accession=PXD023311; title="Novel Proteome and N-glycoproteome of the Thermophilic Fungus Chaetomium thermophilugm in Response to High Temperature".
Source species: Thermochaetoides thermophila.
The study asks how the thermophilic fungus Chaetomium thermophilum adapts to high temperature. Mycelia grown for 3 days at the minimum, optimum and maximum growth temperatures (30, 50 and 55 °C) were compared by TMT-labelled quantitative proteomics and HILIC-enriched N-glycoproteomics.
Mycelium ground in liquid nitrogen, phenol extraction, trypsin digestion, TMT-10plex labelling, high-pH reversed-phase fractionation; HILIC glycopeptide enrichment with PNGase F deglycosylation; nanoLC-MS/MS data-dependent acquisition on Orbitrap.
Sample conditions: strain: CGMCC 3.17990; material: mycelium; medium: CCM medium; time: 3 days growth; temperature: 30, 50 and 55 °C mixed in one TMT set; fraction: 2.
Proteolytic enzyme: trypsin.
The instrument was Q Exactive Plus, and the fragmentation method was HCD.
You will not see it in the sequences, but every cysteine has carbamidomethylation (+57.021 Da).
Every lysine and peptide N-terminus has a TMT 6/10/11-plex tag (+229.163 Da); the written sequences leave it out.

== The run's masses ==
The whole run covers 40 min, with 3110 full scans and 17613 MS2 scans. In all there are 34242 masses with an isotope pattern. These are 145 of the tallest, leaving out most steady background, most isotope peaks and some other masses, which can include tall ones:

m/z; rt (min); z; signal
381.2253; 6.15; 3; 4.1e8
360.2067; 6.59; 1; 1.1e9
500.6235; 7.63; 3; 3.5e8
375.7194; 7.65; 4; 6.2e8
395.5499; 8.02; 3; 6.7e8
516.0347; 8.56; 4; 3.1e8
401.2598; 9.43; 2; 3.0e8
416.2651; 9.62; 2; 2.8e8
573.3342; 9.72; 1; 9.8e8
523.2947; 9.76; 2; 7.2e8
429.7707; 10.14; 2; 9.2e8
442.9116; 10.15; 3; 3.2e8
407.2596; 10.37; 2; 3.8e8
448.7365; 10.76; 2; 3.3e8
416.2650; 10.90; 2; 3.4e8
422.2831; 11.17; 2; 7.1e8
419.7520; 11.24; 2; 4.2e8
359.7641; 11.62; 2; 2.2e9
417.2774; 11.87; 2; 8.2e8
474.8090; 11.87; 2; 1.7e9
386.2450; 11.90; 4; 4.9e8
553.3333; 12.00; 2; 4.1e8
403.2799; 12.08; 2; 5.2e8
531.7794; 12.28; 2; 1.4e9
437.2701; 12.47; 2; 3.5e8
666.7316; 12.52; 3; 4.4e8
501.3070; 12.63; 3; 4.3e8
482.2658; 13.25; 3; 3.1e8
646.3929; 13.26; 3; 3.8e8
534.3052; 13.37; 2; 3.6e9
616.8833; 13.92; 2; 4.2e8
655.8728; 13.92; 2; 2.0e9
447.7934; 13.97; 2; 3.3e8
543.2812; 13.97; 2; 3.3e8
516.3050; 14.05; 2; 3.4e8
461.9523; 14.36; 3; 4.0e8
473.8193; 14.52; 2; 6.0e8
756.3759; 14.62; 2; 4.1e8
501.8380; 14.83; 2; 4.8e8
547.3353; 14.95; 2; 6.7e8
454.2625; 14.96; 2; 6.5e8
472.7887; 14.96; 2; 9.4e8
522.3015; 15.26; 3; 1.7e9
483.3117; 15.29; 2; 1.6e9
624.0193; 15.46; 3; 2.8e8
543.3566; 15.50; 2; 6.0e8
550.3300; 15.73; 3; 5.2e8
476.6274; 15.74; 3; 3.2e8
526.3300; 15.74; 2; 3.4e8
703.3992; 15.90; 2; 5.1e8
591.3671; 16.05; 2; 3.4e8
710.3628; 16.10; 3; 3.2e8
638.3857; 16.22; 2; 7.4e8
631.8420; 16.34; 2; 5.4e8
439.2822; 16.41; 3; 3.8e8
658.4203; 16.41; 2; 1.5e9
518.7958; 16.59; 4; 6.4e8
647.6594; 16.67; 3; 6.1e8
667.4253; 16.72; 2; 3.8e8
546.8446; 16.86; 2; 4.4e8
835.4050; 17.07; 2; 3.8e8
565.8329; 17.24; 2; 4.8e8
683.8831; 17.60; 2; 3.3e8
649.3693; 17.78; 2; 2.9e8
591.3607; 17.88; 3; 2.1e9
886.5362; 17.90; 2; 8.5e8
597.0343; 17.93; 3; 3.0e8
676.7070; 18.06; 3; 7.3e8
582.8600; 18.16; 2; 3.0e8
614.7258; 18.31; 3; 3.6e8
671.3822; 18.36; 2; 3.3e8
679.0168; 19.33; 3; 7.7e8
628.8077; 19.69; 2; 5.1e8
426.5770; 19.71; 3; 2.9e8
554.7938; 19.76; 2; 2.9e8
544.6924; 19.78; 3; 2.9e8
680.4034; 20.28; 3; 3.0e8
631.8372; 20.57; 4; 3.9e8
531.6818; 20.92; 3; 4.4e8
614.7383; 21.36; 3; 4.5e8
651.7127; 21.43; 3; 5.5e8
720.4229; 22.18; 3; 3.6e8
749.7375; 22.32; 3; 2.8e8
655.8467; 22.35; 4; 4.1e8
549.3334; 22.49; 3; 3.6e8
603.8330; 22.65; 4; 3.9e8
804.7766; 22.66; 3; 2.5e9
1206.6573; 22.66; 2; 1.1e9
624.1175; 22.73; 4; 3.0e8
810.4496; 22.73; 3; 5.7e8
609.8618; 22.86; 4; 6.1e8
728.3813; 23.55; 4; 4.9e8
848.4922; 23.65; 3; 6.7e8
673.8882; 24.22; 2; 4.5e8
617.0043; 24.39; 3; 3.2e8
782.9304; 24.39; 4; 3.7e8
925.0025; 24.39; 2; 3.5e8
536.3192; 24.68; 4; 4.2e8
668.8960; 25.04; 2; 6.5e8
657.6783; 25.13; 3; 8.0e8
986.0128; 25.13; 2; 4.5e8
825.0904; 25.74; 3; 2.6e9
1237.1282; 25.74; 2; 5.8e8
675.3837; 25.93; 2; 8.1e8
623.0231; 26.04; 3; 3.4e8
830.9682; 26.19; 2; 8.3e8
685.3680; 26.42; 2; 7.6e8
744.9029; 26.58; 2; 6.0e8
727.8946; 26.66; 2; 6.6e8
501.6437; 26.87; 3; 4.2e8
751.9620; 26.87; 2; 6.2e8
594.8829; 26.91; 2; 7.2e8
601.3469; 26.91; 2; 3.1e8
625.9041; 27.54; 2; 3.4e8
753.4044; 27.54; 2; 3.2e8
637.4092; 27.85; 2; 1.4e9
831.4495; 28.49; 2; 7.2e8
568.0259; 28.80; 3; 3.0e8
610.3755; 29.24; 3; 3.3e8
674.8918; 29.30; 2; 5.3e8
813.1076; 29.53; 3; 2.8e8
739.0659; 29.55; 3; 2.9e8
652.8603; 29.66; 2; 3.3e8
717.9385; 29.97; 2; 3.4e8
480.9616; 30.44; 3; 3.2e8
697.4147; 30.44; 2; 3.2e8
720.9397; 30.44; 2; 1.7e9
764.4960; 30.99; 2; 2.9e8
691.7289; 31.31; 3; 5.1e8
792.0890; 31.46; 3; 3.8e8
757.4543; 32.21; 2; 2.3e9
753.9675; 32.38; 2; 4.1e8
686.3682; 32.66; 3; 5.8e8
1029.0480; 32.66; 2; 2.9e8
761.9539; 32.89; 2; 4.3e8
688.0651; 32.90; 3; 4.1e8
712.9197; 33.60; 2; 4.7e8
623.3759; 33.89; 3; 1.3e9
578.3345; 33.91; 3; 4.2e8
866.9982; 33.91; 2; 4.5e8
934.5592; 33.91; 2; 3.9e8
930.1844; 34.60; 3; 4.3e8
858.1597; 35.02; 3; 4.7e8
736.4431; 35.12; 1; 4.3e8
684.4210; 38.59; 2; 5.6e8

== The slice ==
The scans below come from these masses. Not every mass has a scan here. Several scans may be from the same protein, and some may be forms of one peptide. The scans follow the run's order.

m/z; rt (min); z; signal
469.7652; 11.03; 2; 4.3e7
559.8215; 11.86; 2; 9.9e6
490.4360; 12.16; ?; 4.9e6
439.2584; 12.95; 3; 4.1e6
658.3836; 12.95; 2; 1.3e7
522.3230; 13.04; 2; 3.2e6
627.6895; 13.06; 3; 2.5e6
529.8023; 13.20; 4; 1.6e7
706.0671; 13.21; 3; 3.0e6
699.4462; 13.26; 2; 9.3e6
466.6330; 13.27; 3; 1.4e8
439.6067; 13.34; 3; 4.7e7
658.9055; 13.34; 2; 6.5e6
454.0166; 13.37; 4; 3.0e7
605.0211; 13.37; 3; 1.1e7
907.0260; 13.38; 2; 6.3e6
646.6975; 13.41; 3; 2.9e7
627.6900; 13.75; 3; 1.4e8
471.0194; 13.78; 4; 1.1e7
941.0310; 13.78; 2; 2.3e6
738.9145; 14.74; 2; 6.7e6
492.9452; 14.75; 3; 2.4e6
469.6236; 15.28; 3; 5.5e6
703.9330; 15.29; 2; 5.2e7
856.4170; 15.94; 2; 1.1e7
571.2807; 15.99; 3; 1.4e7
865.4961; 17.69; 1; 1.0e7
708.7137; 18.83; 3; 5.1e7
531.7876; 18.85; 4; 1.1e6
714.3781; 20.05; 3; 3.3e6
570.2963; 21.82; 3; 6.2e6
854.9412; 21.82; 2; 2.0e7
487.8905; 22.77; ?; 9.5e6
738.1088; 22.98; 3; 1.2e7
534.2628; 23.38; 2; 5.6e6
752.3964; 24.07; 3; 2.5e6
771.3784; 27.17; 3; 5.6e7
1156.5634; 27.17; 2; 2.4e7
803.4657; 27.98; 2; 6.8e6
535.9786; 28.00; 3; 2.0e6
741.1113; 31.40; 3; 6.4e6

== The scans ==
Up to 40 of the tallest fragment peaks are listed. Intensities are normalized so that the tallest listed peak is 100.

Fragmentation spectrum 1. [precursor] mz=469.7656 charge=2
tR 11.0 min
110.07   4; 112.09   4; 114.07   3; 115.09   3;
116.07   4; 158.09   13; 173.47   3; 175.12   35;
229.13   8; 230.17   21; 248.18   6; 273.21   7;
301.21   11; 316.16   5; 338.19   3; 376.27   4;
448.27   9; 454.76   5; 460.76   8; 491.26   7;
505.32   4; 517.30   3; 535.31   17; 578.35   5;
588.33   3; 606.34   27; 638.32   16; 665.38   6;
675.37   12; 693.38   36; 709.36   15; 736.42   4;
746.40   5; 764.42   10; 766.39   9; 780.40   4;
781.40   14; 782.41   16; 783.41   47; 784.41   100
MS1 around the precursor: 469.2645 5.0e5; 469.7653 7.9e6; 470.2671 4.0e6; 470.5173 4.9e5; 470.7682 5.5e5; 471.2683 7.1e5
Rank 1: AFSASAR (secure, 99%)
Assigned peaks: 175.12 = y1 +R; 491.26 = y5; 638.32 = y6 +F; 301.21 = b1 +A; 448.27 = b2 +F; 535.31 = b3 +S; 606.34 = b4 +A; 693.38 = b5 +S; 764.42 = b6 +A; 158.09 = y1-NH3; 229.13 = y2-NH3; 316.16 = y3-NH3; 517.30 = b3-H2O; 588.33 = b4-H2O; 675.37 = b5-H2O; 746.40 = b6-H2O; 273.21 = a1; 578.35 = a4; 665.38 = a5; 736.42 = a6; 460.76 = precursor-H2O++; 112.09 = Imm-R-NH3; 230.17 = tag ion

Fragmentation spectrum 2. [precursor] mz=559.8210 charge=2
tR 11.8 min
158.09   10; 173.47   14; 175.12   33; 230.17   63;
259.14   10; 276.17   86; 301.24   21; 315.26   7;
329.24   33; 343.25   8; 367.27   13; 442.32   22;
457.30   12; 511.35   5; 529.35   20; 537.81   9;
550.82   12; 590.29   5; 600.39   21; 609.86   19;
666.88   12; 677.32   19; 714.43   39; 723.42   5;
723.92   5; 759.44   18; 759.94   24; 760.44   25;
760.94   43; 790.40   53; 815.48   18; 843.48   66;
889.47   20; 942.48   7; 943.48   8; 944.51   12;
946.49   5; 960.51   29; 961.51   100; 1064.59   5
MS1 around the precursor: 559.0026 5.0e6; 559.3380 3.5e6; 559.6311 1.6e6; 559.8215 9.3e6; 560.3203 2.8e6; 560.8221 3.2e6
Rank 1: VLSANETR (secure, 99%)
Assigned peaks: 175.12 = y1 +R; 276.17 = y2 +T; 590.29 = y5 +ANE; 677.32 = y6 +S; 790.40 = y7 +L; 329.24 = b1 +V; 442.32 = b2 +L; 529.35 = b3 +S; 600.39 = b4 +A; 714.43 = b5 +N; 843.48 = b6 +E; 158.09 = y1-NH3; 259.14 = y2-NH3; 511.35 = b3-H2O; 301.24 = a1; 815.48 = a6; 550.82 = precursor-H2O++; 230.17 = tag ion

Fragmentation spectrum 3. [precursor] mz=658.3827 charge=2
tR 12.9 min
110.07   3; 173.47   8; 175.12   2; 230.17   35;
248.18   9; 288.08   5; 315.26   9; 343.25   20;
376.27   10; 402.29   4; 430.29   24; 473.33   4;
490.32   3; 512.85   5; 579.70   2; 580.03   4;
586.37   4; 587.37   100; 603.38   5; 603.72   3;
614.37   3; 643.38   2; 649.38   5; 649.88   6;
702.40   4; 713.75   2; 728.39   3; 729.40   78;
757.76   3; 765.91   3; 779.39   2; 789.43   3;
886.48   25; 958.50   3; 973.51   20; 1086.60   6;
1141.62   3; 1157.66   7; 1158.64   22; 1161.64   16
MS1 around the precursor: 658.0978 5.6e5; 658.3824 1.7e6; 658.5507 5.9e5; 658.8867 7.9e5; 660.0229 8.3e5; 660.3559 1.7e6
Rank 1: LSPSDPNK (secure, 99%)
Assigned peaks: 376.27 = y1 +K; 490.32 = y2 +N; 587.37 = y3 +P; 702.40 = y4 +D; 789.43 = y5 +S; 886.48 = y6 +P; 973.51 = y7 +S; 343.25 = b1 +L; 430.29 = b2 +S; 614.37 = b4 +PS; 729.40 = b5 +D; 315.26 = a1; 402.29 = a2; 586.37 = a4; 230.17 = tag ion

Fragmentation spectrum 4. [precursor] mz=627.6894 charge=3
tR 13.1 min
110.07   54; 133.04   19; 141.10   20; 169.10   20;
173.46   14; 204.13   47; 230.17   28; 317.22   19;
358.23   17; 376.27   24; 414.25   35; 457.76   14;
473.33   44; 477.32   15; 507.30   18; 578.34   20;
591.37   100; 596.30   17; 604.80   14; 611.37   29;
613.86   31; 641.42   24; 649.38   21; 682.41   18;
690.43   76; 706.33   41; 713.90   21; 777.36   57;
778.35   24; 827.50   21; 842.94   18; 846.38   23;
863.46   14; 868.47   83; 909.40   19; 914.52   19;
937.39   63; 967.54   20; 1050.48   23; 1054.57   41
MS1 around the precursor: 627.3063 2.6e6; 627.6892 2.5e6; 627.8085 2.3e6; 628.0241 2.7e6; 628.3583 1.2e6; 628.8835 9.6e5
Rank 1: GAPGVAADVSHVNTK (secure, 99%)
Assigned peaks: 376.27 = y1 +K; 477.32 = y2 +T; 591.37 = y3 +N; 690.43 = y4 +V; 827.50 = y5 +H; 414.25 = y5++; 914.52 = y6 +S; 457.76 = y6++; 507.30 = y7++ +V; 713.90 = y12++; 358.23 = b2 +GA; 611.37 = b5 +PGV; 682.41 = b6 +A; 868.47 = b8 +AD; 967.54 = b9 +V; 1054.57 = b10 +S; 141.10 = int AP-CO; 169.10 = int AP; 110.07 = Imm-H; 230.17 = tag ion

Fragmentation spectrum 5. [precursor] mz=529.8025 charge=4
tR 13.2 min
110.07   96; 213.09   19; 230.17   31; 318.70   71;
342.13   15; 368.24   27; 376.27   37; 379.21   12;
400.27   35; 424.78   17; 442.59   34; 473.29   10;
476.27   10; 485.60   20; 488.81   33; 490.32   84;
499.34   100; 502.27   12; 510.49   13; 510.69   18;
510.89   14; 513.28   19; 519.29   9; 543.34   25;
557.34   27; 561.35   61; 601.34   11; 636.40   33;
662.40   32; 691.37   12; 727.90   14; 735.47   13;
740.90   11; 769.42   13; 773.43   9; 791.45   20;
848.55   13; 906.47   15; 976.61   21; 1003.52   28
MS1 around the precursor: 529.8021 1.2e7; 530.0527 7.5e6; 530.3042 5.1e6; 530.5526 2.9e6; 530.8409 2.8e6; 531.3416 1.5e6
Rank 1: AVVHVLQHPDETANK (secure, 99%)
Assigned peaks: 376.27 = y1 +K; 490.32 = y2 +N; 561.35 = y3 +A; 662.40 = y4 +T; 791.45 = y5 +E; 906.47 = y6 +D; 1003.52 = y7 +P; 502.27 = y7++; 691.37 = y10++ +LQH; 740.90 = y11++ +V; 400.27 = b2 +AV; 499.34 = b3 +V; 636.40 = b4 +H; 318.70 = b4++; 735.47 = b5 +V; 368.24 = b5++; 848.55 = b6 +L; 424.78 = b6++; 976.61 = b7 +Q; 488.81 = b7++; 557.34 = b8++ +H; 442.59 = b10+++ +PD; 727.90 = b11++ +E; 485.60 = b11+++; 519.29 = b12+++ +T; 473.29 = y2-NH3; 543.34 = y3-H2O; 773.43 = y5-H2O; 769.42 = b12-H2O++; 213.09 = int PD; 342.13 = int PDE; 379.21 = int LQH; 110.07 = Imm-H; 230.17 = tag ion

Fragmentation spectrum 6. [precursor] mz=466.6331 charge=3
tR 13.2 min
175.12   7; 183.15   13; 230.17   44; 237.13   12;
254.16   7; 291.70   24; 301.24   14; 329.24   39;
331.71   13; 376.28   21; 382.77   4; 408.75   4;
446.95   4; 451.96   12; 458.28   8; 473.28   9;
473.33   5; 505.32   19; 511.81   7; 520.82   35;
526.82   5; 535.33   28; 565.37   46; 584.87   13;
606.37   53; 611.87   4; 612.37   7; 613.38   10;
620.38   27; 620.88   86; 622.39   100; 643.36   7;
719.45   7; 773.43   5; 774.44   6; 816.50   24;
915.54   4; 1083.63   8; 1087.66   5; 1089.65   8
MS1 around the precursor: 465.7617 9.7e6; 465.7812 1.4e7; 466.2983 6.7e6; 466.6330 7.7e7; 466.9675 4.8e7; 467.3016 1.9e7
Rank 1: VPRPITEK (secure, 99%)
Assigned peaks: 376.28 = y1 +K; 505.32 = y2 +E; 606.37 = y3 +T; 719.45 = y4 +I; 816.50 = y5 +P; 408.75 = y5++; 535.33 = y7++ +PR; 329.24 = b1 +V; 291.70 = b3++ +PR; 511.81 = b7++; 526.82 = y7-NH3++; 565.37 = b3-NH3; 331.71 = b4-NH3++; 301.24 = a1; 254.16 = int PR; 230.17 = tag ion

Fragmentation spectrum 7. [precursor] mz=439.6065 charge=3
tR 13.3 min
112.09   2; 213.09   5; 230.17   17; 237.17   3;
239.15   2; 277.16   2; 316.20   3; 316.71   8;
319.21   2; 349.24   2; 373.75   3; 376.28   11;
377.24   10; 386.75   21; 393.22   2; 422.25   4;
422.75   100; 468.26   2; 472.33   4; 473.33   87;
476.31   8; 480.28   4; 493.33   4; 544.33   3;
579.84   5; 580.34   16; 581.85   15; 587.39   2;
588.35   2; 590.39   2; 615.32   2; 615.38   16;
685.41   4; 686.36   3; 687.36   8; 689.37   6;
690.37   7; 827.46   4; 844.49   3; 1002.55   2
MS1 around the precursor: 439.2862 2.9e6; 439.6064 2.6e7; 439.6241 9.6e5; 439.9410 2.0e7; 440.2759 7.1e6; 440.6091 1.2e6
Rank 1: FVRPDPK (secure, 99%)
Assigned peaks: 376.28 = y1 +K; 473.33 = y2 +P; 237.17 = y2++; 588.35 = y3 +D; 685.41 = y4 +P; 377.24 = b1 +F; 476.31 = b2 +V; 316.71 = b3++ +R; 844.49 = b5 +PD; 422.75 = b5++; 615.38 = b3-NH3; 827.46 = b5-NH3; 349.24 = a1; 213.09 = int PD; 468.26 = int VRPD; 112.09 = Imm-R-NH3; 230.17 = tag ion

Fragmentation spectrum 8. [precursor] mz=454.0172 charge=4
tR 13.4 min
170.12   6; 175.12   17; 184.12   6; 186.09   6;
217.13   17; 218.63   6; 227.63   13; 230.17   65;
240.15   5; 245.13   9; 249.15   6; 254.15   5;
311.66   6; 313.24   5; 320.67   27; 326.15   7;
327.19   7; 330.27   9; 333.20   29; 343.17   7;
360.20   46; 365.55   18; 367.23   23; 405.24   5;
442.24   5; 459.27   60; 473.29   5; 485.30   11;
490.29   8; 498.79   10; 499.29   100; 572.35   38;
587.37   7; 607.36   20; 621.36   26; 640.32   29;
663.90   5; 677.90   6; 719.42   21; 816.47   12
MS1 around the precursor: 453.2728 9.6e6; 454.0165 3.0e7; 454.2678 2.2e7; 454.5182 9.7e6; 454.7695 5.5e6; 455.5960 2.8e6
Rank 1: HSADKPFLVGQR (secure, 99%)
Assigned peaks: 175.12 = y1 +R; 360.20 = y3 +GQ; 459.27 = y4 +V; 572.35 = y5 +L; 719.42 = y6 +F; 816.47 = y7 +P; 587.37 = y8++ +K; 367.23 = b1 +H; 184.12 = b1++; 227.63 = b2++ +S; 640.32 = b4 +AD; 320.67 = b4++; 499.29 = b5++ +K; 333.20 = b5+++; 365.55 = b6+++ +P; 621.36 = b7++ +F; 677.90 = b8++ +L; 343.17 = y3-NH3; 442.24 = y4-NH3; 218.63 = b2-H2O++; 254.15 = b3-H2O++; 311.66 = b4-H2O++; 490.29 = b5-H2O++; 186.09 = int GQ; 217.13 = int PF-CO; 245.13 = int PF; 473.29 = int DK; 230.17 = tag ion

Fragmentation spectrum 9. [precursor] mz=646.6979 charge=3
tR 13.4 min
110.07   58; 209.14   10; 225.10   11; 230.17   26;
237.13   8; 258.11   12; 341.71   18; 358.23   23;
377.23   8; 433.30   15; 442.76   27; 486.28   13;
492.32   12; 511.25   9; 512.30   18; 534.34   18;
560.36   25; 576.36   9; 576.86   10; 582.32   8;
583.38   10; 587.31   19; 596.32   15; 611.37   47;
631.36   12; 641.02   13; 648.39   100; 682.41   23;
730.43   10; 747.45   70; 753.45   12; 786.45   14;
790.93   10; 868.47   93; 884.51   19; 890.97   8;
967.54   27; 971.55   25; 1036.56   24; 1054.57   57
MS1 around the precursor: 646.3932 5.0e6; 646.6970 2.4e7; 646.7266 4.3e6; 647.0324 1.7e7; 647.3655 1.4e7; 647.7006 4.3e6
Rank 1: unknown

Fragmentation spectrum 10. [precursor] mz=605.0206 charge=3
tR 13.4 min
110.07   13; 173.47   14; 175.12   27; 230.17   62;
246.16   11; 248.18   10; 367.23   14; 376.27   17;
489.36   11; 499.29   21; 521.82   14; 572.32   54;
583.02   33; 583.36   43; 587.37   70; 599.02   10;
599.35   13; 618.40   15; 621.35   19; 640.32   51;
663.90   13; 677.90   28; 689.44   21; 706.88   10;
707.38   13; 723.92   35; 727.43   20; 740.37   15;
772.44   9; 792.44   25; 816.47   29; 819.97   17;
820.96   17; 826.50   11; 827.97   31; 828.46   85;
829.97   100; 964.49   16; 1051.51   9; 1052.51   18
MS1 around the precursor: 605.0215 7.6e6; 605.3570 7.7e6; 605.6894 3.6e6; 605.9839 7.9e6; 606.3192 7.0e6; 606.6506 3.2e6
The same neutral mass as scan 8, at another charge and at about the same time. Shared peaks include that scan's b1, b4, b5++, b7++, b8++, y1, y7 and y8++.
Rank 1: HSADKPFLVGQR (secure, 99%)
Assigned peaks: 175.12 = y1 +R; 816.47 = y7; 587.37 = y8++ +K; 723.92 = y11++ +SAD; 367.23 = b1 +H; 640.32 = b4 +SAD; 499.29 = b5++ +K; 621.35 = b7++ +PF; 677.90 = b8++ +L; 727.43 = b9++ +V; 819.97 = b11++ +GQ; 599.02 = precursor-H2O+++; 599.35 = precursor-NH3+++; 110.07 = Imm-H; 230.17 = tag ion

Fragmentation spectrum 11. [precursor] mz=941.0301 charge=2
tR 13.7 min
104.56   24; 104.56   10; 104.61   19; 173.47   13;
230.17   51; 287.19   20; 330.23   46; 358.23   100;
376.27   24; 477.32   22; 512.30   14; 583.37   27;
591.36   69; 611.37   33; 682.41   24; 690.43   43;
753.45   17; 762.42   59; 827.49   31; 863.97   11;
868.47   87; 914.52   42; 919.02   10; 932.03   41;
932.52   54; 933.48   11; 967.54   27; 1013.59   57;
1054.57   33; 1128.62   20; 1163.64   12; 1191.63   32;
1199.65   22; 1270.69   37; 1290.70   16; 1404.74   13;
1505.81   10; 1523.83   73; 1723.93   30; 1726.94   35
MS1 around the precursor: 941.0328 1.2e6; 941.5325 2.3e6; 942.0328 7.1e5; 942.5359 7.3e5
Same neutral mass as scan 4, at another charge. Recurring here: scan 4's b9, b10, y1, y2, y3, y4, y5 and y6.
Rank 1: GAPGVAADVSHVNTK (secure, 99%)
Assigned peaks: 376.27 = y1 +K; 477.32 = y2 +T; 591.36 = y3 +N; 690.43 = y4 +V; 827.49 = y5 +H; 914.52 = y6 +S; 1013.59 = y7 +V; 1128.62 = y8 +D; 1199.65 = y9 +A; 1270.69 = y10 +A; 1523.83 = y13 +PGV; 762.42 = y13++; 287.19 = b1 +G; 358.23 = b2 +A; 512.30 = b4 +PG; 611.37 = b5 +V; 682.41 = b6 +A; 753.45 = b7 +A; 868.47 = b8 +D; 967.54 = b9 +V; 1054.57 = b10 +S; 1191.63 = b11 +H; 1290.70 = b12 +V; 1404.74 = b13 +N; 330.23 = a2; 583.37 = a5; 1163.64 = a11; 932.03 = precursor-H2O++; 932.52 = precursor-NH3++; 230.17 = tag ion

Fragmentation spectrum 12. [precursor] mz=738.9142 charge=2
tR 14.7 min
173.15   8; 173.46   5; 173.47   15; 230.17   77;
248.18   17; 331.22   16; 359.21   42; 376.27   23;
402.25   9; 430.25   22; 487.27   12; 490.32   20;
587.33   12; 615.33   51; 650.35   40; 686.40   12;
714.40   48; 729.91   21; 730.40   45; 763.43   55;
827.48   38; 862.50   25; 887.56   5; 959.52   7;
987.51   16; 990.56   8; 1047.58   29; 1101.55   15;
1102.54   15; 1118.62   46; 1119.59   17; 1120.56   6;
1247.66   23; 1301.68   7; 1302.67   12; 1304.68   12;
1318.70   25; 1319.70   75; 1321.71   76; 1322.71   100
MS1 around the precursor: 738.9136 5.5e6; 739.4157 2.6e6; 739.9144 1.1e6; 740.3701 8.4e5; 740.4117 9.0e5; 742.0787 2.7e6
Rank 1: EAGQVLCNK (secure, 99%)
Assigned peaks: 376.27 = y1 +K; 490.32 = y2 +N; 650.35 = y3 +C; 763.43 = y4 +L; 862.50 = y5 +V; 990.56 = y6 +Q; 1047.58 = y7 +G; 1118.62 = y8 +A; 359.21 = b1 +E; 430.25 = b2 +A; 487.27 = b3 +G; 615.33 = b4 +Q; 714.40 = b5 +V; 827.48 = b6 +L; 987.51 = b7 +C; 1101.55 = b8 +N; 331.22 = a1; 402.25 = a2; 587.33 = a4; 686.40 = a5; 959.52 = a7; 729.91 = precursor-H2O++; 730.40 = precursor-NH3++; 230.17 = tag ion

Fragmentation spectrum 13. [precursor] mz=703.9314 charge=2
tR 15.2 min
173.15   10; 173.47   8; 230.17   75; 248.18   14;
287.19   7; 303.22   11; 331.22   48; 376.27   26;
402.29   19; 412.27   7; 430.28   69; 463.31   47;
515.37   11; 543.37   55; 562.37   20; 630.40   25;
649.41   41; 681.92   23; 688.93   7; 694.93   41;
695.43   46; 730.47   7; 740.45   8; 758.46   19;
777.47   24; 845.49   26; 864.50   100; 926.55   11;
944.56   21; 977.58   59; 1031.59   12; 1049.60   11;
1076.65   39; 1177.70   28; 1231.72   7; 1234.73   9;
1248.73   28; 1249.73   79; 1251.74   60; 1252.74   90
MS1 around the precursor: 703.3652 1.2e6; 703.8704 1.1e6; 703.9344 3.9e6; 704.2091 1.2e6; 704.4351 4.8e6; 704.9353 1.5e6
Rank 1: TVISQSVSK (secure, 99%)
Assigned peaks: 376.27 = y1 +K; 463.31 = y2 +S; 562.37 = y3 +V; 649.41 = y4 +S; 777.47 = y5 +Q; 864.50 = y6 +S; 977.58 = y7 +I; 1076.65 = y8 +V; 331.22 = b1 +T; 430.28 = b2 +V; 543.37 = b3 +I; 630.40 = b4 +S; 758.46 = b5 +Q; 845.49 = b6 +S; 944.56 = b7 +V; 1031.59 = b8 +S; 412.27 = b2-H2O; 740.45 = b5-H2O; 926.55 = b7-H2O; 303.22 = a1; 402.29 = a2; 515.37 = a3; 730.47 = a5; 694.93 = precursor-H2O++; 695.43 = precursor-NH3++; 230.17 = tag ion

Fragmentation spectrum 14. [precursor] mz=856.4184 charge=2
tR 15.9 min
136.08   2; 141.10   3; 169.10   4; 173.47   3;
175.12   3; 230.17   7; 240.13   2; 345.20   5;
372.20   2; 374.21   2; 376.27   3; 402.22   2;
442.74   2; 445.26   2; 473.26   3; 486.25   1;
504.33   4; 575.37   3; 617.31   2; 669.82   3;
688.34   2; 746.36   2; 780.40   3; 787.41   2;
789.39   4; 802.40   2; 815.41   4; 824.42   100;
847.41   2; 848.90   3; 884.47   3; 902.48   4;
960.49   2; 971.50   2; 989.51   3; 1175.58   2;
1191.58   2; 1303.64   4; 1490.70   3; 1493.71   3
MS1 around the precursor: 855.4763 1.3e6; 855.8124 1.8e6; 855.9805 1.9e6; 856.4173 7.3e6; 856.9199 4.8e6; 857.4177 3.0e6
Rank 1: DGAGSATLSMAM[+15.9949]AGAR (probable, 95%); DGAGSATLSM[+15.9949]AMAGAR (outside chance, 5%)
The fragments leave the site open.
Assigned peaks (top candidate): 175.12 = y1 +R; 374.21 = y4 +AGA; 345.20 = b1 +D; 402.22 = b2 +G; 473.26 = b3 +A; 617.31 = b5 +GS; 688.34 = b6 +A; 789.39 = b7 +T; 902.48 = b8 +L; 989.51 = b9 +S; 1191.58 = b11 +MA; 746.36 = y8-CH4SO; 960.49 = y10-CH4SO; 1175.58 = y13-CH4SO; 1303.64 = y15-CH4SO; 884.47 = b8-H2O; 971.50 = b9-H2O; 445.26 = a3; 824.42 = precursor-CH4SO++; 847.41 = precursor-H2O++; 230.17 = tag ion

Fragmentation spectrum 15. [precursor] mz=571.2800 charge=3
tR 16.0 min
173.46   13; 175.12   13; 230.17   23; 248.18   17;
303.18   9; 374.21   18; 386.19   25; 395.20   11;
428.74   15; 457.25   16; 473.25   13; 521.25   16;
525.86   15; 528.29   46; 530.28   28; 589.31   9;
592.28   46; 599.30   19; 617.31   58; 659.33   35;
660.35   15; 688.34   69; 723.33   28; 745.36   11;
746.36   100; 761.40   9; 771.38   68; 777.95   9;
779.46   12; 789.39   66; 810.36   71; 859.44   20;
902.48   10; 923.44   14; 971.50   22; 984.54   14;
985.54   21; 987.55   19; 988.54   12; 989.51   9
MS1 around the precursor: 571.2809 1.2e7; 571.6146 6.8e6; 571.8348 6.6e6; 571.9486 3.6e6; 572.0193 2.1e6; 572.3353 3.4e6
The same neutral mass as scan 14, in a different charge state and at about the same time. Shared peaks include that scan's b3, b5, b6, b7, b8, b9, y1 and y4.
Rank 1: DGAGSATLSMAM[+15.9949]AGAR (secure, 99%)
Assigned peaks: 175.12 = y1 +R; 303.18 = y3 +GA; 374.21 = y4 +A; 521.25 = y5 +M[+15.9949]; 592.28 = y6 +A; 723.33 = y7 +M; 810.36 = y8 +S; 923.44 = y9 +L; 473.25 = b3 +DGA; 530.28 = b4 +G; 617.31 = b5 +S; 688.34 = b6 +A; 789.39 = b7 +T; 902.48 = b8 +L; 989.51 = b9 +S; 457.25 = y5-CH4SO; 528.29 = y6-CH4SO; 659.33 = y7-CH4SO; 746.36 = y8-CH4SO; 859.44 = y9-CH4SO; 599.30 = b5-H2O; 771.38 = b7-H2O; 971.50 = b9-H2O; 589.31 = a5; 660.35 = a6; 761.40 = a7; 230.17 = tag ion

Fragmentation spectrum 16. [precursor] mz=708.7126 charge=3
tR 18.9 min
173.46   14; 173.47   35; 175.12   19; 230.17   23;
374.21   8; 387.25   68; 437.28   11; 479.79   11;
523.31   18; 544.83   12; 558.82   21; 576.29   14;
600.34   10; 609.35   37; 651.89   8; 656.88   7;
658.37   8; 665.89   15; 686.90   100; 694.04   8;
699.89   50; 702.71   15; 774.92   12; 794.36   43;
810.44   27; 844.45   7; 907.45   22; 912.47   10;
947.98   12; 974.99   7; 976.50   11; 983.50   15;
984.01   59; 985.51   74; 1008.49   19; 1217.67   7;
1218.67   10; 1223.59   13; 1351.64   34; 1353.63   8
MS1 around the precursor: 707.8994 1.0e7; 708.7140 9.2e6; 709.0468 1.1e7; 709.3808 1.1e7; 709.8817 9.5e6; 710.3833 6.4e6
Rank 1: AKDGAGSATLSMAMAGAR (secure, 99%)
Assigned peaks: 175.12 = y1 +R; 374.21 = y4 +AGA; 576.29 = y6 +AM; 794.36 = y8 +SM; 907.45 = y9 +L; 1008.49 = y10 +T; 1223.59 = y13 +GSA; 1351.64 = y15 +GA; 912.47 = y17++ +KD; 387.25 = b3++ +AKD; 479.79 = b6++ +GAG; 523.31 = b7++ +S; 558.82 = b8++ +A; 609.35 = b9++ +T; 665.89 = b10++ +L; 774.92 = b12++ +SM; 810.44 = b13++ +A; 600.34 = b9-H2O++; 656.88 = b10-H2O++; 702.71 = precursor-H2O+++; 230.17 = tag ion

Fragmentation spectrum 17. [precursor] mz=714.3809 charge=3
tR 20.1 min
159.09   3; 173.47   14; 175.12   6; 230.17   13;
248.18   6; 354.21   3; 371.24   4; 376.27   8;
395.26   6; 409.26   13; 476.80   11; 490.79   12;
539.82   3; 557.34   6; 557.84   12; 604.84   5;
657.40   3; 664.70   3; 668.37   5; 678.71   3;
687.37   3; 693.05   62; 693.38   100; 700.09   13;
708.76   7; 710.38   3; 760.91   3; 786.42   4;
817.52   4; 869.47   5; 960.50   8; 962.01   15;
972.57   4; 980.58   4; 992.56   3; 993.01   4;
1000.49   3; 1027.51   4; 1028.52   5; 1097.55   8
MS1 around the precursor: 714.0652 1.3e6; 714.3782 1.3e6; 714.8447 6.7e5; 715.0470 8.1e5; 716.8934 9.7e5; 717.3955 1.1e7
Rank 1: KTEYPMM[+15.9949]QTWPVR (probable, 85%); KTEYPM[+15.9949]MQTWPVR (outside chance, 5%)
The fragments leave the site open.
Assigned peaks (top candidate): 175.12 = y1 +R; 371.24 = y3 +PV; 786.42 = y6 +QTW; 817.52 = b3 +KTE; 409.26 = b3++; 980.58 = b4 +Y; 490.79 = b4++; 604.84 = b6++ +PM; 354.21 = y3-NH3; 869.47 = y7-CH4SO; 1000.49 = y8-CH4SO; 1097.55 = y9-CH4SO; 693.05 = precursor-CH4SO+++; 159.09 = Imm-W; 230.17 = tag ion; 693.38 = precursor-CH4SO+++ isotope

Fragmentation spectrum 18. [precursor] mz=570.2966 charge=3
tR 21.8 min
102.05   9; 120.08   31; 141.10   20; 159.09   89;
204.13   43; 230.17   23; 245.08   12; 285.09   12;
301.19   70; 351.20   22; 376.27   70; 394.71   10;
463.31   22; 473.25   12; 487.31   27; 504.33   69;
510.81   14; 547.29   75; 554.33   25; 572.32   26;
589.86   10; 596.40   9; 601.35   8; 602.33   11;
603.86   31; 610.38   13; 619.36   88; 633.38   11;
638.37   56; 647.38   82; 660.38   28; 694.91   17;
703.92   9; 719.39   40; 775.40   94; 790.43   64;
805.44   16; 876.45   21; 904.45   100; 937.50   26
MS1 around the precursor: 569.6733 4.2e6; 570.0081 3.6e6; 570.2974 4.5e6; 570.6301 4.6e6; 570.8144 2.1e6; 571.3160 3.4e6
Rank 1: TTDIDEWDQK (secure, 99%)
Assigned peaks: 376.27 = y1 +K; 504.33 = y2 +Q; 619.36 = y3 +D; 805.44 = y4 +W; 547.29 = b3 +TTD; 660.38 = b4 +I; 775.40 = b5 +D; 904.45 = b6 +E; 487.31 = y2-NH3; 601.35 = y3-H2O; 602.33 = y3-NH3; 394.71 = y4-NH3++; 876.45 = a6; 245.08 = int DE; 102.05 = Imm-E; 159.09 = Imm-W; 230.17 = tag ion

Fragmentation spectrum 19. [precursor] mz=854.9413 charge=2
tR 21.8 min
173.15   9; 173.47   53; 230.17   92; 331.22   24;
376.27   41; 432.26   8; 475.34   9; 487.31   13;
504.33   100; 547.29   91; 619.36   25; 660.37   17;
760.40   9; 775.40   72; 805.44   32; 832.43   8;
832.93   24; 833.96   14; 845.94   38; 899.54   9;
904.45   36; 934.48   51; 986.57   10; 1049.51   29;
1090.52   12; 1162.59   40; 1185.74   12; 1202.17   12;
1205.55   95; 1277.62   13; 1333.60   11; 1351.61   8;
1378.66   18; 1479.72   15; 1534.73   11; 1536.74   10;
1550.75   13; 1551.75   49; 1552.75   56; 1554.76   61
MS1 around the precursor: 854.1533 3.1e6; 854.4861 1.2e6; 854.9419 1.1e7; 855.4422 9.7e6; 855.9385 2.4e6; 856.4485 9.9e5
The same neutral mass as scan 18, at another charge and at about the same time. Recurring here: that scan's b3, b4, b5, b6, y1, y2, y3 and y4.
Rank 1: TTDIDEWDQK (secure, 99%)
Assigned peaks: 376.27 = y1 +K; 504.33 = y2 +Q; 619.36 = y3 +D; 805.44 = y4 +W; 934.48 = y5 +E; 1049.51 = y6 +D; 1162.59 = y7 +I; 1277.62 = y8 +D; 1378.66 = y9 +T; 331.22 = b1 +T; 432.26 = b2 +T; 547.29 = b3 +D; 660.37 = b4 +I; 775.40 = b5 +D; 904.45 = b6 +E; 1090.52 = b7 +W; 1205.55 = b8 +D; 1333.60 = b9 +Q; 487.31 = y2-NH3; 845.94 = precursor-H2O++; 230.17 = tag ion

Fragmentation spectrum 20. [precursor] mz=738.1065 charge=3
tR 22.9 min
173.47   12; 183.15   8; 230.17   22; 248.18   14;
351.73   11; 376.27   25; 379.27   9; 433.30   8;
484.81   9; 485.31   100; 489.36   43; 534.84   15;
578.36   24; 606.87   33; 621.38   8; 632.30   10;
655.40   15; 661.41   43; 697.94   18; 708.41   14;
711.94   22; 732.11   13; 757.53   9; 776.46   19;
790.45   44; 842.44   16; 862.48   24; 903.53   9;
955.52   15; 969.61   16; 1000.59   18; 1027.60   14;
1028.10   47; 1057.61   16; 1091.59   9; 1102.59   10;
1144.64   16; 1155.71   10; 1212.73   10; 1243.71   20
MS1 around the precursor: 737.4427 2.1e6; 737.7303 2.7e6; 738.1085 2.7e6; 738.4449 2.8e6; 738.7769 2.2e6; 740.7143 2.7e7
Rank 1: GKLPDVSGPIEGDLK (secure, 99%)
Assigned peaks: 376.27 = y1 +K; 489.36 = y2 +L; 661.41 = y4 +GD; 790.45 = y5 +E; 903.53 = y6 +I; 1000.59 = y7 +P; 1057.61 = y8 +G; 1144.64 = y9 +S; 1243.71 = y10 +V; 757.53 = b3 +GKL; 379.27 = b3++; 969.61 = b5 +PD; 485.31 = b5++; 534.84 = b6++ +V; 1155.71 = b7 +S; 578.36 = b7++; 1212.73 = b8 +G; 606.87 = b8++; 655.40 = b9++ +P; 711.94 = b10++ +I; 776.46 = b11++ +E; 862.48 = b13++ +GD; 732.11 = precursor-H2O+++; 230.17 = tag ion

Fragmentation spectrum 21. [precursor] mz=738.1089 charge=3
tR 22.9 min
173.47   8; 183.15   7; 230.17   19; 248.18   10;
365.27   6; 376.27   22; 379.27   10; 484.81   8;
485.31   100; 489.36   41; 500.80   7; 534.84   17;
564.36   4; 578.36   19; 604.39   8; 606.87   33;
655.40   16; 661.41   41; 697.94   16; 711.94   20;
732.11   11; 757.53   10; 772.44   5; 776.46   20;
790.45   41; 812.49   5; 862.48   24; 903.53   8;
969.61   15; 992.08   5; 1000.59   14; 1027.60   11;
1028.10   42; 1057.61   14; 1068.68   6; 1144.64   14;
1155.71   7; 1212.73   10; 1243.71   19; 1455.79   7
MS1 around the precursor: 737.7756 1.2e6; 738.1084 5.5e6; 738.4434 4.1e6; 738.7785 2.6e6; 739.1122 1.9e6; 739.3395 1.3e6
The same precursor as scan 20 and at about the same time. Recurring here: that scan's y2, y4, y5, y6, y7, y8, y9 and y10.
Rank 1: GKLPDVSGPIEGDLK (secure, 99%)
Assigned peaks: 376.27 = y1 +K; 489.36 = y2 +L; 604.39 = y3 +D; 661.41 = y4 +G; 790.45 = y5 +E; 903.53 = y6 +I; 1000.59 = y7 +P; 500.80 = y7++; 1057.61 = y8 +G; 1144.64 = y9 +S; 1243.71 = y10 +V; 1455.79 = y12 +PD; 757.53 = b3 +GKL; 379.27 = b3++; 969.61 = b5 +PD; 485.31 = b5++; 1068.68 = b6 +V; 534.84 = b6++; 1155.71 = b7 +S; 578.36 = b7++; 1212.73 = b8 +G; 606.87 = b8++; 655.40 = b9++ +P; 711.94 = b10++ +I; 776.46 = b11++ +E; 862.48 = b13++ +GD; 772.44 = y5-H2O; 732.11 = precursor-H2O+++; 230.17 = tag ion

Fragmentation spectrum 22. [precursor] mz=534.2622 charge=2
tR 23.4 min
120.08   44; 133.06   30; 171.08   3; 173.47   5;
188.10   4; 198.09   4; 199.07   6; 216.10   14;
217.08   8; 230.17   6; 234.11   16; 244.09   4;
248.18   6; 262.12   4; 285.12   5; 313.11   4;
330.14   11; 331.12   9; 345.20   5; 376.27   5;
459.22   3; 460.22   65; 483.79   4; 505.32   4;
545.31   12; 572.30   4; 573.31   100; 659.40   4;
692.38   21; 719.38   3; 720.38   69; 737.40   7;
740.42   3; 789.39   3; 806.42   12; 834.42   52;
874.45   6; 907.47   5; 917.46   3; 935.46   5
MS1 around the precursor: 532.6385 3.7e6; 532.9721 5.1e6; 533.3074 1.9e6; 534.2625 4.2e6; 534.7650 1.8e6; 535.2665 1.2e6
Rank 1: DDLFNTN (secure, 99%)
Assigned peaks: 133.06 = y1 +N; 234.11 = y2 +T; 345.20 = b1 +D; 460.22 = b2 +D; 573.31 = b3 +L; 720.38 = b4 +F; 834.42 = b5 +N; 935.46 = b6 +T; 216.10 = y2-H2O; 217.08 = y2-NH3; 330.14 = y3-H2O; 331.12 = y3-NH3; 917.46 = b6-H2O; 545.31 = a3; 692.38 = a4; 806.42 = a5; 907.47 = a6; 262.12 = int FN; 120.08 = Imm-F; 230.17 = tag ion

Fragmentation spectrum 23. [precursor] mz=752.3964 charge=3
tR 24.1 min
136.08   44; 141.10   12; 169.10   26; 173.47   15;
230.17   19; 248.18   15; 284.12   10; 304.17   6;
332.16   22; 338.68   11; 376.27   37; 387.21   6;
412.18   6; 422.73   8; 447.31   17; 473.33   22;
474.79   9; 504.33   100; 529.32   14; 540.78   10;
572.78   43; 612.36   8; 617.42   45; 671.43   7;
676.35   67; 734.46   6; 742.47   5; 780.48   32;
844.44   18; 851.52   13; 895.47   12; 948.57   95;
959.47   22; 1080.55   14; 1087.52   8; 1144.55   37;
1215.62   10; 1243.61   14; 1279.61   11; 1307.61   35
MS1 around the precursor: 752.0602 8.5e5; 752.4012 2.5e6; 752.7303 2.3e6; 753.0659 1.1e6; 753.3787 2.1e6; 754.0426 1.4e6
Rank 1: LGEM[+15.9949]PADQGYPAYLGAK (secure, 99%)
Assigned peaks: 376.27 = y1 +K; 447.31 = y2 +A; 504.33 = y3 +G; 617.42 = y4 +L; 780.48 = y5 +Y; 851.52 = y6 +A; 948.57 = y7 +P; 474.79 = y7++; 529.32 = b3 +LGE; 676.35 = b4 +M[+15.9949]; 844.44 = b6 +PA; 959.47 = b7 +D; 1087.52 = b8 +Q; 1144.55 = b9 +G; 1307.61 = b10 +Y; 612.36 = b4-CH4SO; 895.47 = b7-CH4SO; 1080.55 = b9-CH4SO; 1243.61 = b10-CH4SO; 1279.61 = a10; 141.10 = int PA-CO; 169.10 = int PA; 284.12 = int PAD; 332.16 = int YPA; 412.18 = int PADQ; 136.08 = Imm-Y; 230.17 = tag ion

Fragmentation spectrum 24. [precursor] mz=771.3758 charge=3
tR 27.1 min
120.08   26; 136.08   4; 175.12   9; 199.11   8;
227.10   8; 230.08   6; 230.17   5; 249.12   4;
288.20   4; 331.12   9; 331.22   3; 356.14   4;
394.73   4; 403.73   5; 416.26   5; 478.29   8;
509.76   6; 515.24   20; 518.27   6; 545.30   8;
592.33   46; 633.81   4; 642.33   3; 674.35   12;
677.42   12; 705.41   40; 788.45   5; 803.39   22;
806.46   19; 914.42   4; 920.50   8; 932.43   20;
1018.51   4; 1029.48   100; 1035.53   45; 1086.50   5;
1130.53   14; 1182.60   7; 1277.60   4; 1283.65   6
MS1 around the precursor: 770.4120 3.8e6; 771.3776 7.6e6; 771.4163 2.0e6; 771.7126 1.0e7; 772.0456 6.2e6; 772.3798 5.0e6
Rank 1: TFNITNDFTPEEEEQIR (secure, 99%)
Assigned peaks: 175.12 = y1 +R; 288.20 = y2 +I; 416.26 = y3 +Q; 545.30 = y4 +E; 674.35 = y5 +E; 803.39 = y6 +E; 932.43 = y7 +E; 1029.48 = y8 +P; 515.24 = y8++; 1130.53 = y9 +T; 1277.60 = y10 +F; 331.22 = b1 +T; 478.29 = b2 +F; 592.33 = b3 +N; 705.41 = b4 +I; 806.46 = b5 +T; 920.50 = b6 +N; 1035.53 = b7 +D; 1182.60 = b8 +F; 1283.65 = b9 +T; 914.42 = y7-H2O; 788.45 = b5-H2O; 1018.51 = b7-NH3; 677.42 = a4; 199.11 = int TP; 227.10 = int PE; 230.08 = int ND; 249.12 = int FT; 331.12 = int TND; 356.14 = int PEE; 120.08 = Imm-F; 230.17 = tag ion

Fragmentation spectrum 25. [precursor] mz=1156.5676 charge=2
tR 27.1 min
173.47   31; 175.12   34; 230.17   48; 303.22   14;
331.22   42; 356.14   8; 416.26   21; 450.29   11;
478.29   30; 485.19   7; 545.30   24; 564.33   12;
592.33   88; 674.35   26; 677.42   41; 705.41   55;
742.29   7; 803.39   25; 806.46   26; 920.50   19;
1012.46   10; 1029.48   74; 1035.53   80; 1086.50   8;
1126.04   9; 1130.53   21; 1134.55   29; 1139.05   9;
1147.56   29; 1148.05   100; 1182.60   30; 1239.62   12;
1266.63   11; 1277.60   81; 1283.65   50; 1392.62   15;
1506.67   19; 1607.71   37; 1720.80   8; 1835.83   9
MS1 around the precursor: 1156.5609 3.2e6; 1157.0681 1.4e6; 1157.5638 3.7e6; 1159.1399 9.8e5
The same neutral mass as scan 24, in a different charge state and at about the same time. Shared peaks include scan 24's y1, y3, y4, y5, y6, y8, y9 and y10.
Rank 1: TFNITNDFTPEEEEQIR (secure, 99%)
Assigned peaks: 175.12 = y1 +R; 416.26 = y3 +QI; 545.30 = y4 +E; 674.35 = y5 +E; 803.39 = y6 +E; 1029.48 = y8 +PE; 1130.53 = y9 +T; 1277.60 = y10 +F; 1392.62 = y11 +D; 1506.67 = y12 +N; 1607.71 = y13 +T; 1720.80 = y14 +I; 331.22 = b1 +T; 478.29 = b2 +F; 592.33 = b3 +N; 705.41 = b4 +I; 806.46 = b5 +T; 920.50 = b6 +N; 1035.53 = b7 +D; 1182.60 = b8 +F; 1283.65 = b9 +T; 1012.46 = y8-NH3; 303.22 = a1; 450.29 = a2; 564.33 = a3; 677.42 = a4; 1147.56 = precursor-H2O++; 1148.05 = precursor-NH3++; 356.14 = int PEE; 485.19 = int PEEE; 742.29 = int PEEEEQ; 230.17 = tag ion

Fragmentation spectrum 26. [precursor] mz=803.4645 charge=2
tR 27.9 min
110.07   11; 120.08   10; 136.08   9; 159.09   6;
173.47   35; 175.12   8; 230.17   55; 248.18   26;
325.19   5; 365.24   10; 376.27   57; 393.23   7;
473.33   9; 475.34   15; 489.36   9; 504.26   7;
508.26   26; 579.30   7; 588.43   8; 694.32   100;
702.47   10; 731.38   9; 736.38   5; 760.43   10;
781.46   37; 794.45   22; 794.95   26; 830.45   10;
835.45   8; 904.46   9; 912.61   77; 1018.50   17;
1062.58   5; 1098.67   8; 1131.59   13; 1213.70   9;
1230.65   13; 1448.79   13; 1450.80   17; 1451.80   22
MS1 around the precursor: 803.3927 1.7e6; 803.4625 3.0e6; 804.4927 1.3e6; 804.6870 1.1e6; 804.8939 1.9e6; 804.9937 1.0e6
Rank 1: YDADPLNLVK (secure, 99%)
Assigned peaks: 376.27 = y1 +K; 475.34 = y2 +V; 588.43 = y3 +L; 702.47 = y4 +N; 912.61 = y6 +PL; 1098.67 = y8 +AD; 1213.70 = y9 +D; 393.23 = b1 +Y; 508.26 = b2 +D; 579.30 = b3 +A; 694.32 = b4 +D; 904.46 = b6 +PL; 1018.50 = b7 +N; 1131.59 = b8 +L; 1230.65 = b9 +V; 365.24 = a1; 794.45 = precursor-H2O++; 794.95 = precursor-NH3++; 325.19 = int PLN; 136.08 = Imm-Y; 230.17 = tag ion

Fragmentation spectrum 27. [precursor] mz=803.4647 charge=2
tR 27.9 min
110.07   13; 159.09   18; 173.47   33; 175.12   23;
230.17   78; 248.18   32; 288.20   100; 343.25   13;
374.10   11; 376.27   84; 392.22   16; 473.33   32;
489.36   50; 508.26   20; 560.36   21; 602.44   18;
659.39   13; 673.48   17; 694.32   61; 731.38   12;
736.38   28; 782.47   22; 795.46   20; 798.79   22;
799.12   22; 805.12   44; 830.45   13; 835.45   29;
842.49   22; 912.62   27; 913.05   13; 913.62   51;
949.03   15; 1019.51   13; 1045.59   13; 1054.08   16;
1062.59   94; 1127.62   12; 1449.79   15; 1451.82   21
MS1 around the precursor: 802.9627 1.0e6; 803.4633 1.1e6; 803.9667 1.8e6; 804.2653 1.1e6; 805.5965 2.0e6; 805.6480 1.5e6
Same precursor as scan 26 and at about the same time. Shared peaks include that scan's b2, b4, y1 and y6.
Rank 1: YDADPLNLVK (probable, 85%)
Assigned peaks: 376.27 = y1 +K; 912.62 = y6; 508.26 = b2 +YD; 694.32 = b4 +AD; 230.17 = tag ion

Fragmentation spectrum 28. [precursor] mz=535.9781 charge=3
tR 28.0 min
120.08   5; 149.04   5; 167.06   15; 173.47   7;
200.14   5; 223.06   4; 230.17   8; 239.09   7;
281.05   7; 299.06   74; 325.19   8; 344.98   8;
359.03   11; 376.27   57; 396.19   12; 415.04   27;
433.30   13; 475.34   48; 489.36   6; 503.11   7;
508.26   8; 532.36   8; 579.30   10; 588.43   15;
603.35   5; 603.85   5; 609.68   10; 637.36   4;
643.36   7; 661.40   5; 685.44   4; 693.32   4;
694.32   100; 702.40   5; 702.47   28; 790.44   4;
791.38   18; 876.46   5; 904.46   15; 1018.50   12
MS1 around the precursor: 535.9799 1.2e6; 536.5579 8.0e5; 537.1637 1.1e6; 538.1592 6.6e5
The same neutral mass as scan 26, at another charge and at about the same time. Shared peaks include that scan's b3, b4, b6, b7, y1, y2, y3 and y4.
Rank 1: YDADPLNLVK (secure, 99%)
Assigned peaks: 376.27 = y1 +K; 475.34 = y2 +V; 588.43 = y3 +L; 702.47 = y4 +N; 508.26 = b2 +YD; 579.30 = b3 +A; 694.32 = b4 +D; 791.38 = b5 +P; 904.46 = b6 +L; 1018.50 = b7 +N; 685.44 = y4-NH3; 876.46 = a6; 325.19 = int PLN; 230.17 = tag ion

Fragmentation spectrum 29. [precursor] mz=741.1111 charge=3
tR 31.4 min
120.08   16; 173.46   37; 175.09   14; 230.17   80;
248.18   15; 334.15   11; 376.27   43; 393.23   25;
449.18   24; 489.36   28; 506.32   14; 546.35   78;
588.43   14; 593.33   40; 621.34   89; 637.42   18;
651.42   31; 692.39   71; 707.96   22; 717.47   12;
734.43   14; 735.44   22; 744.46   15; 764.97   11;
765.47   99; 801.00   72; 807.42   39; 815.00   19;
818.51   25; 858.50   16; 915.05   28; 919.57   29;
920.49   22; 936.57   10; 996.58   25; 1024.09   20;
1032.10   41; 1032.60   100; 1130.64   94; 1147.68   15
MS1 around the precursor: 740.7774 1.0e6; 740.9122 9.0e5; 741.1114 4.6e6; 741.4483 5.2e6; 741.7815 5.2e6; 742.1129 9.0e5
Rank 1: YLDIKPLLDVGCK (secure, 99%)
Assigned peaks: 376.27 = y1 +K; 593.33 = y3 +GC; 692.39 = y4 +V; 807.42 = y5 +D; 1130.64 = y8 +PLL; 744.46 = y9++ +K; 801.00 = y10++ +I; 858.50 = y11++ +D; 915.05 = y12++ +L; 393.23 = b1 +Y; 506.32 = b2 +L; 621.34 = b3 +D; 734.43 = b4 +I; 546.35 = b5++ +K; 651.42 = b7++ +PL; 707.96 = b8++ +L; 765.47 = b9++ +D; 815.00 = b10++ +V; 735.44 = precursor-NH3+++; 230.17 = tag ion

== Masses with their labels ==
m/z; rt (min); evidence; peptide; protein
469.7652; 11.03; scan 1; AFSASAR; Malate dehydrogenase (G0S4Z3)
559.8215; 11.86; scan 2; VLSANETR; Kinase (G0S6Z8)
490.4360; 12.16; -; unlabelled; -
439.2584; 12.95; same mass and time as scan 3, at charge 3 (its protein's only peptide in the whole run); LSPSDPNK; Glucose-6-phosphate 1-epimerase (G0SCY8) (rests on one peptide)
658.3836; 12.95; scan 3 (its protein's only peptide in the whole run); LSPSDPNK; Glucose-6-phosphate 1-epimerase (G0SCY8) (rests on one peptide)
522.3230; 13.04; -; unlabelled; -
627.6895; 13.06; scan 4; GAPGVAADVSHVNTK; Malate dehydrogenase (G0S4Z3)
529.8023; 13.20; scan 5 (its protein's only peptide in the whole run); AVVHVLQHPDETANK; NmrA-like domain-containing protein (G0S2R5) (rests on one peptide)
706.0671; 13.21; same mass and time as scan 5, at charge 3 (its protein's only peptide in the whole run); AVVHVLQHPDETANK; NmrA-like domain-containing protein (G0S2R5) (rests on one peptide)
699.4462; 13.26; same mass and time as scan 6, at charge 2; VPRPITEK; V-type proton ATPase catalytic subunit A (G0S792)
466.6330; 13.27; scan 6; VPRPITEK; V-type proton ATPase catalytic subunit A (G0S792)
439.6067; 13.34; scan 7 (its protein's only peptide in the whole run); FVRPDPK; Uncharacterized protein (G0SBM1) (rests on one peptide)
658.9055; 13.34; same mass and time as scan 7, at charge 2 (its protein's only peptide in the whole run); FVRPDPK; Uncharacterized protein (G0SBM1) (rests on one peptide)
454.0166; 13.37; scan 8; HSADKPFLVGQR; V-type proton ATPase catalytic subunit A (G0S792)
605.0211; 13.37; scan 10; HSADKPFLVGQR; V-type proton ATPase catalytic subunit A (G0S792)
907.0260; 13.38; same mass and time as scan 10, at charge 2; HSADKPFLVGQR; V-type proton ATPase catalytic subunit A (G0S792)
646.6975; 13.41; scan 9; unlabelled; -
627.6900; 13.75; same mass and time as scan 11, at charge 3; GAPGVAADVSHVNTK; Malate dehydrogenase (G0S4Z3)
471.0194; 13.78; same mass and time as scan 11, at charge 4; GAPGVAADVSHVNTK; Malate dehydrogenase (G0S4Z3)
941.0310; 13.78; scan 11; GAPGVAADVSHVNTK; Malate dehydrogenase (G0S4Z3)
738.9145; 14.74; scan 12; EAGQVLCNK; Queuosine 5'-phosphate N-glycosylase/hydrolase (G0RZ53)
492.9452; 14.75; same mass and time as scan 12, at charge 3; EAGQVLCNK; Queuosine 5'-phosphate N-glycosylase/hydrolase (G0RZ53)
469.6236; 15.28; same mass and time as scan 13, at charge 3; TVISQSVSK; V-type proton ATPase catalytic subunit A (G0S792)
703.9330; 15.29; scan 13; TVISQSVSK; V-type proton ATPase catalytic subunit A (G0S792)
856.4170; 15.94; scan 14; DGAGSATLSMAM[+15.9949]AGAR (site uncertain); Malate dehydrogenase (G0S4Z3)
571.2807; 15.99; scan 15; DGAGSATLSMAM[+15.9949]AGAR; Malate dehydrogenase (G0S4Z3)
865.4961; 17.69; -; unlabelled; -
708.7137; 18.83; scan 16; AKDGAGSATLSMAMAGAR; Malate dehydrogenase (G0S4Z3)
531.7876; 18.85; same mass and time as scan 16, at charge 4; AKDGAGSATLSMAMAGAR; Malate dehydrogenase (G0S4Z3)
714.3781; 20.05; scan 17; KTEYPMM[+15.9949]QTWPVR (site uncertain); V-type proton ATPase catalytic subunit A (G0S792)
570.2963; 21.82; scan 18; TTDIDEWDQK; E3 ubiquitin ligase complex SCF subunit (G0S6W5)
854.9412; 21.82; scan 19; TTDIDEWDQK; E3 ubiquitin ligase complex SCF subunit (G0S6W5)
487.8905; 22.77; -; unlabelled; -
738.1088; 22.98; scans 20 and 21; GKLPDVSGPIEGDLK; Kinase (G0S6Z8)
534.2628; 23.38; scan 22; DDLFNTN; Malate dehydrogenase (G0S4Z3)
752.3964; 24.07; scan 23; LGEM[+15.9949]PADQGYPAYLGAK; V-type proton ATPase catalytic subunit A (G0S792)
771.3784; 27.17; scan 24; TFNITNDFTPEEEEQIR; E3 ubiquitin ligase complex SCF subunit (G0S6W5)
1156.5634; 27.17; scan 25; TFNITNDFTPEEEEQIR; E3 ubiquitin ligase complex SCF subunit (G0S6W5)
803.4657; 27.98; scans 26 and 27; YDADPLNLVK; Queuosine 5'-phosphate N-glycosylase/hydrolase (G0RZ53)
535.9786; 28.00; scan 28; YDADPLNLVK; Queuosine 5'-phosphate N-glycosylase/hydrolase (G0RZ53)
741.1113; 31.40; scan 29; YLDIKPLLDVGCK; E3 ubiquitin ligase complex SCF subunit (G0S6W5)

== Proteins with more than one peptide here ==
- Scans 1, 4, 11, 14, 15, 16 and 22: 5 peptides of Malate dehydrogenase (CTHT_0032190, G0S4Z3, Chaetomium thermophilum). These scans cover residues 11-17, 55-69, 107-113 and 233-250 of its 336 residues.
- Scans 2, 20 and 21: 2 peptides of Kinase (CTHT_0035620, G0S6Z8, Chaetomium thermophilum). These scans cover residues 243-250 and 313-327 of its 392 residues.
- Scans 6, 8, 10, 13, 17 and 23: 5 peptides of V-type proton ATPase catalytic subunit A (CTHT_0027860, G0S792, Chaetomium thermophilum). These scans cover residues 398-430, 455-463 and 563-579 of its 809 residues.
- Scans 12, 26, 27 and 28: 2 peptides of Queuosine 5'-phosphate N-glycosylase/hydrolase (CTHT_0001740, G0RZ53, Chaetomium thermophilum). These scans cover residues 193-211 of its 380 residues.
- Scans 18, 19, 24, 25 and 29: 3 peptides of E3 ubiquitin ligase complex SCF subunit (CTHT_0027110, G0S6W5, Chaetomium thermophilum). These scans cover residues 87-96, 114-126 and 143-159 of its 168 residues.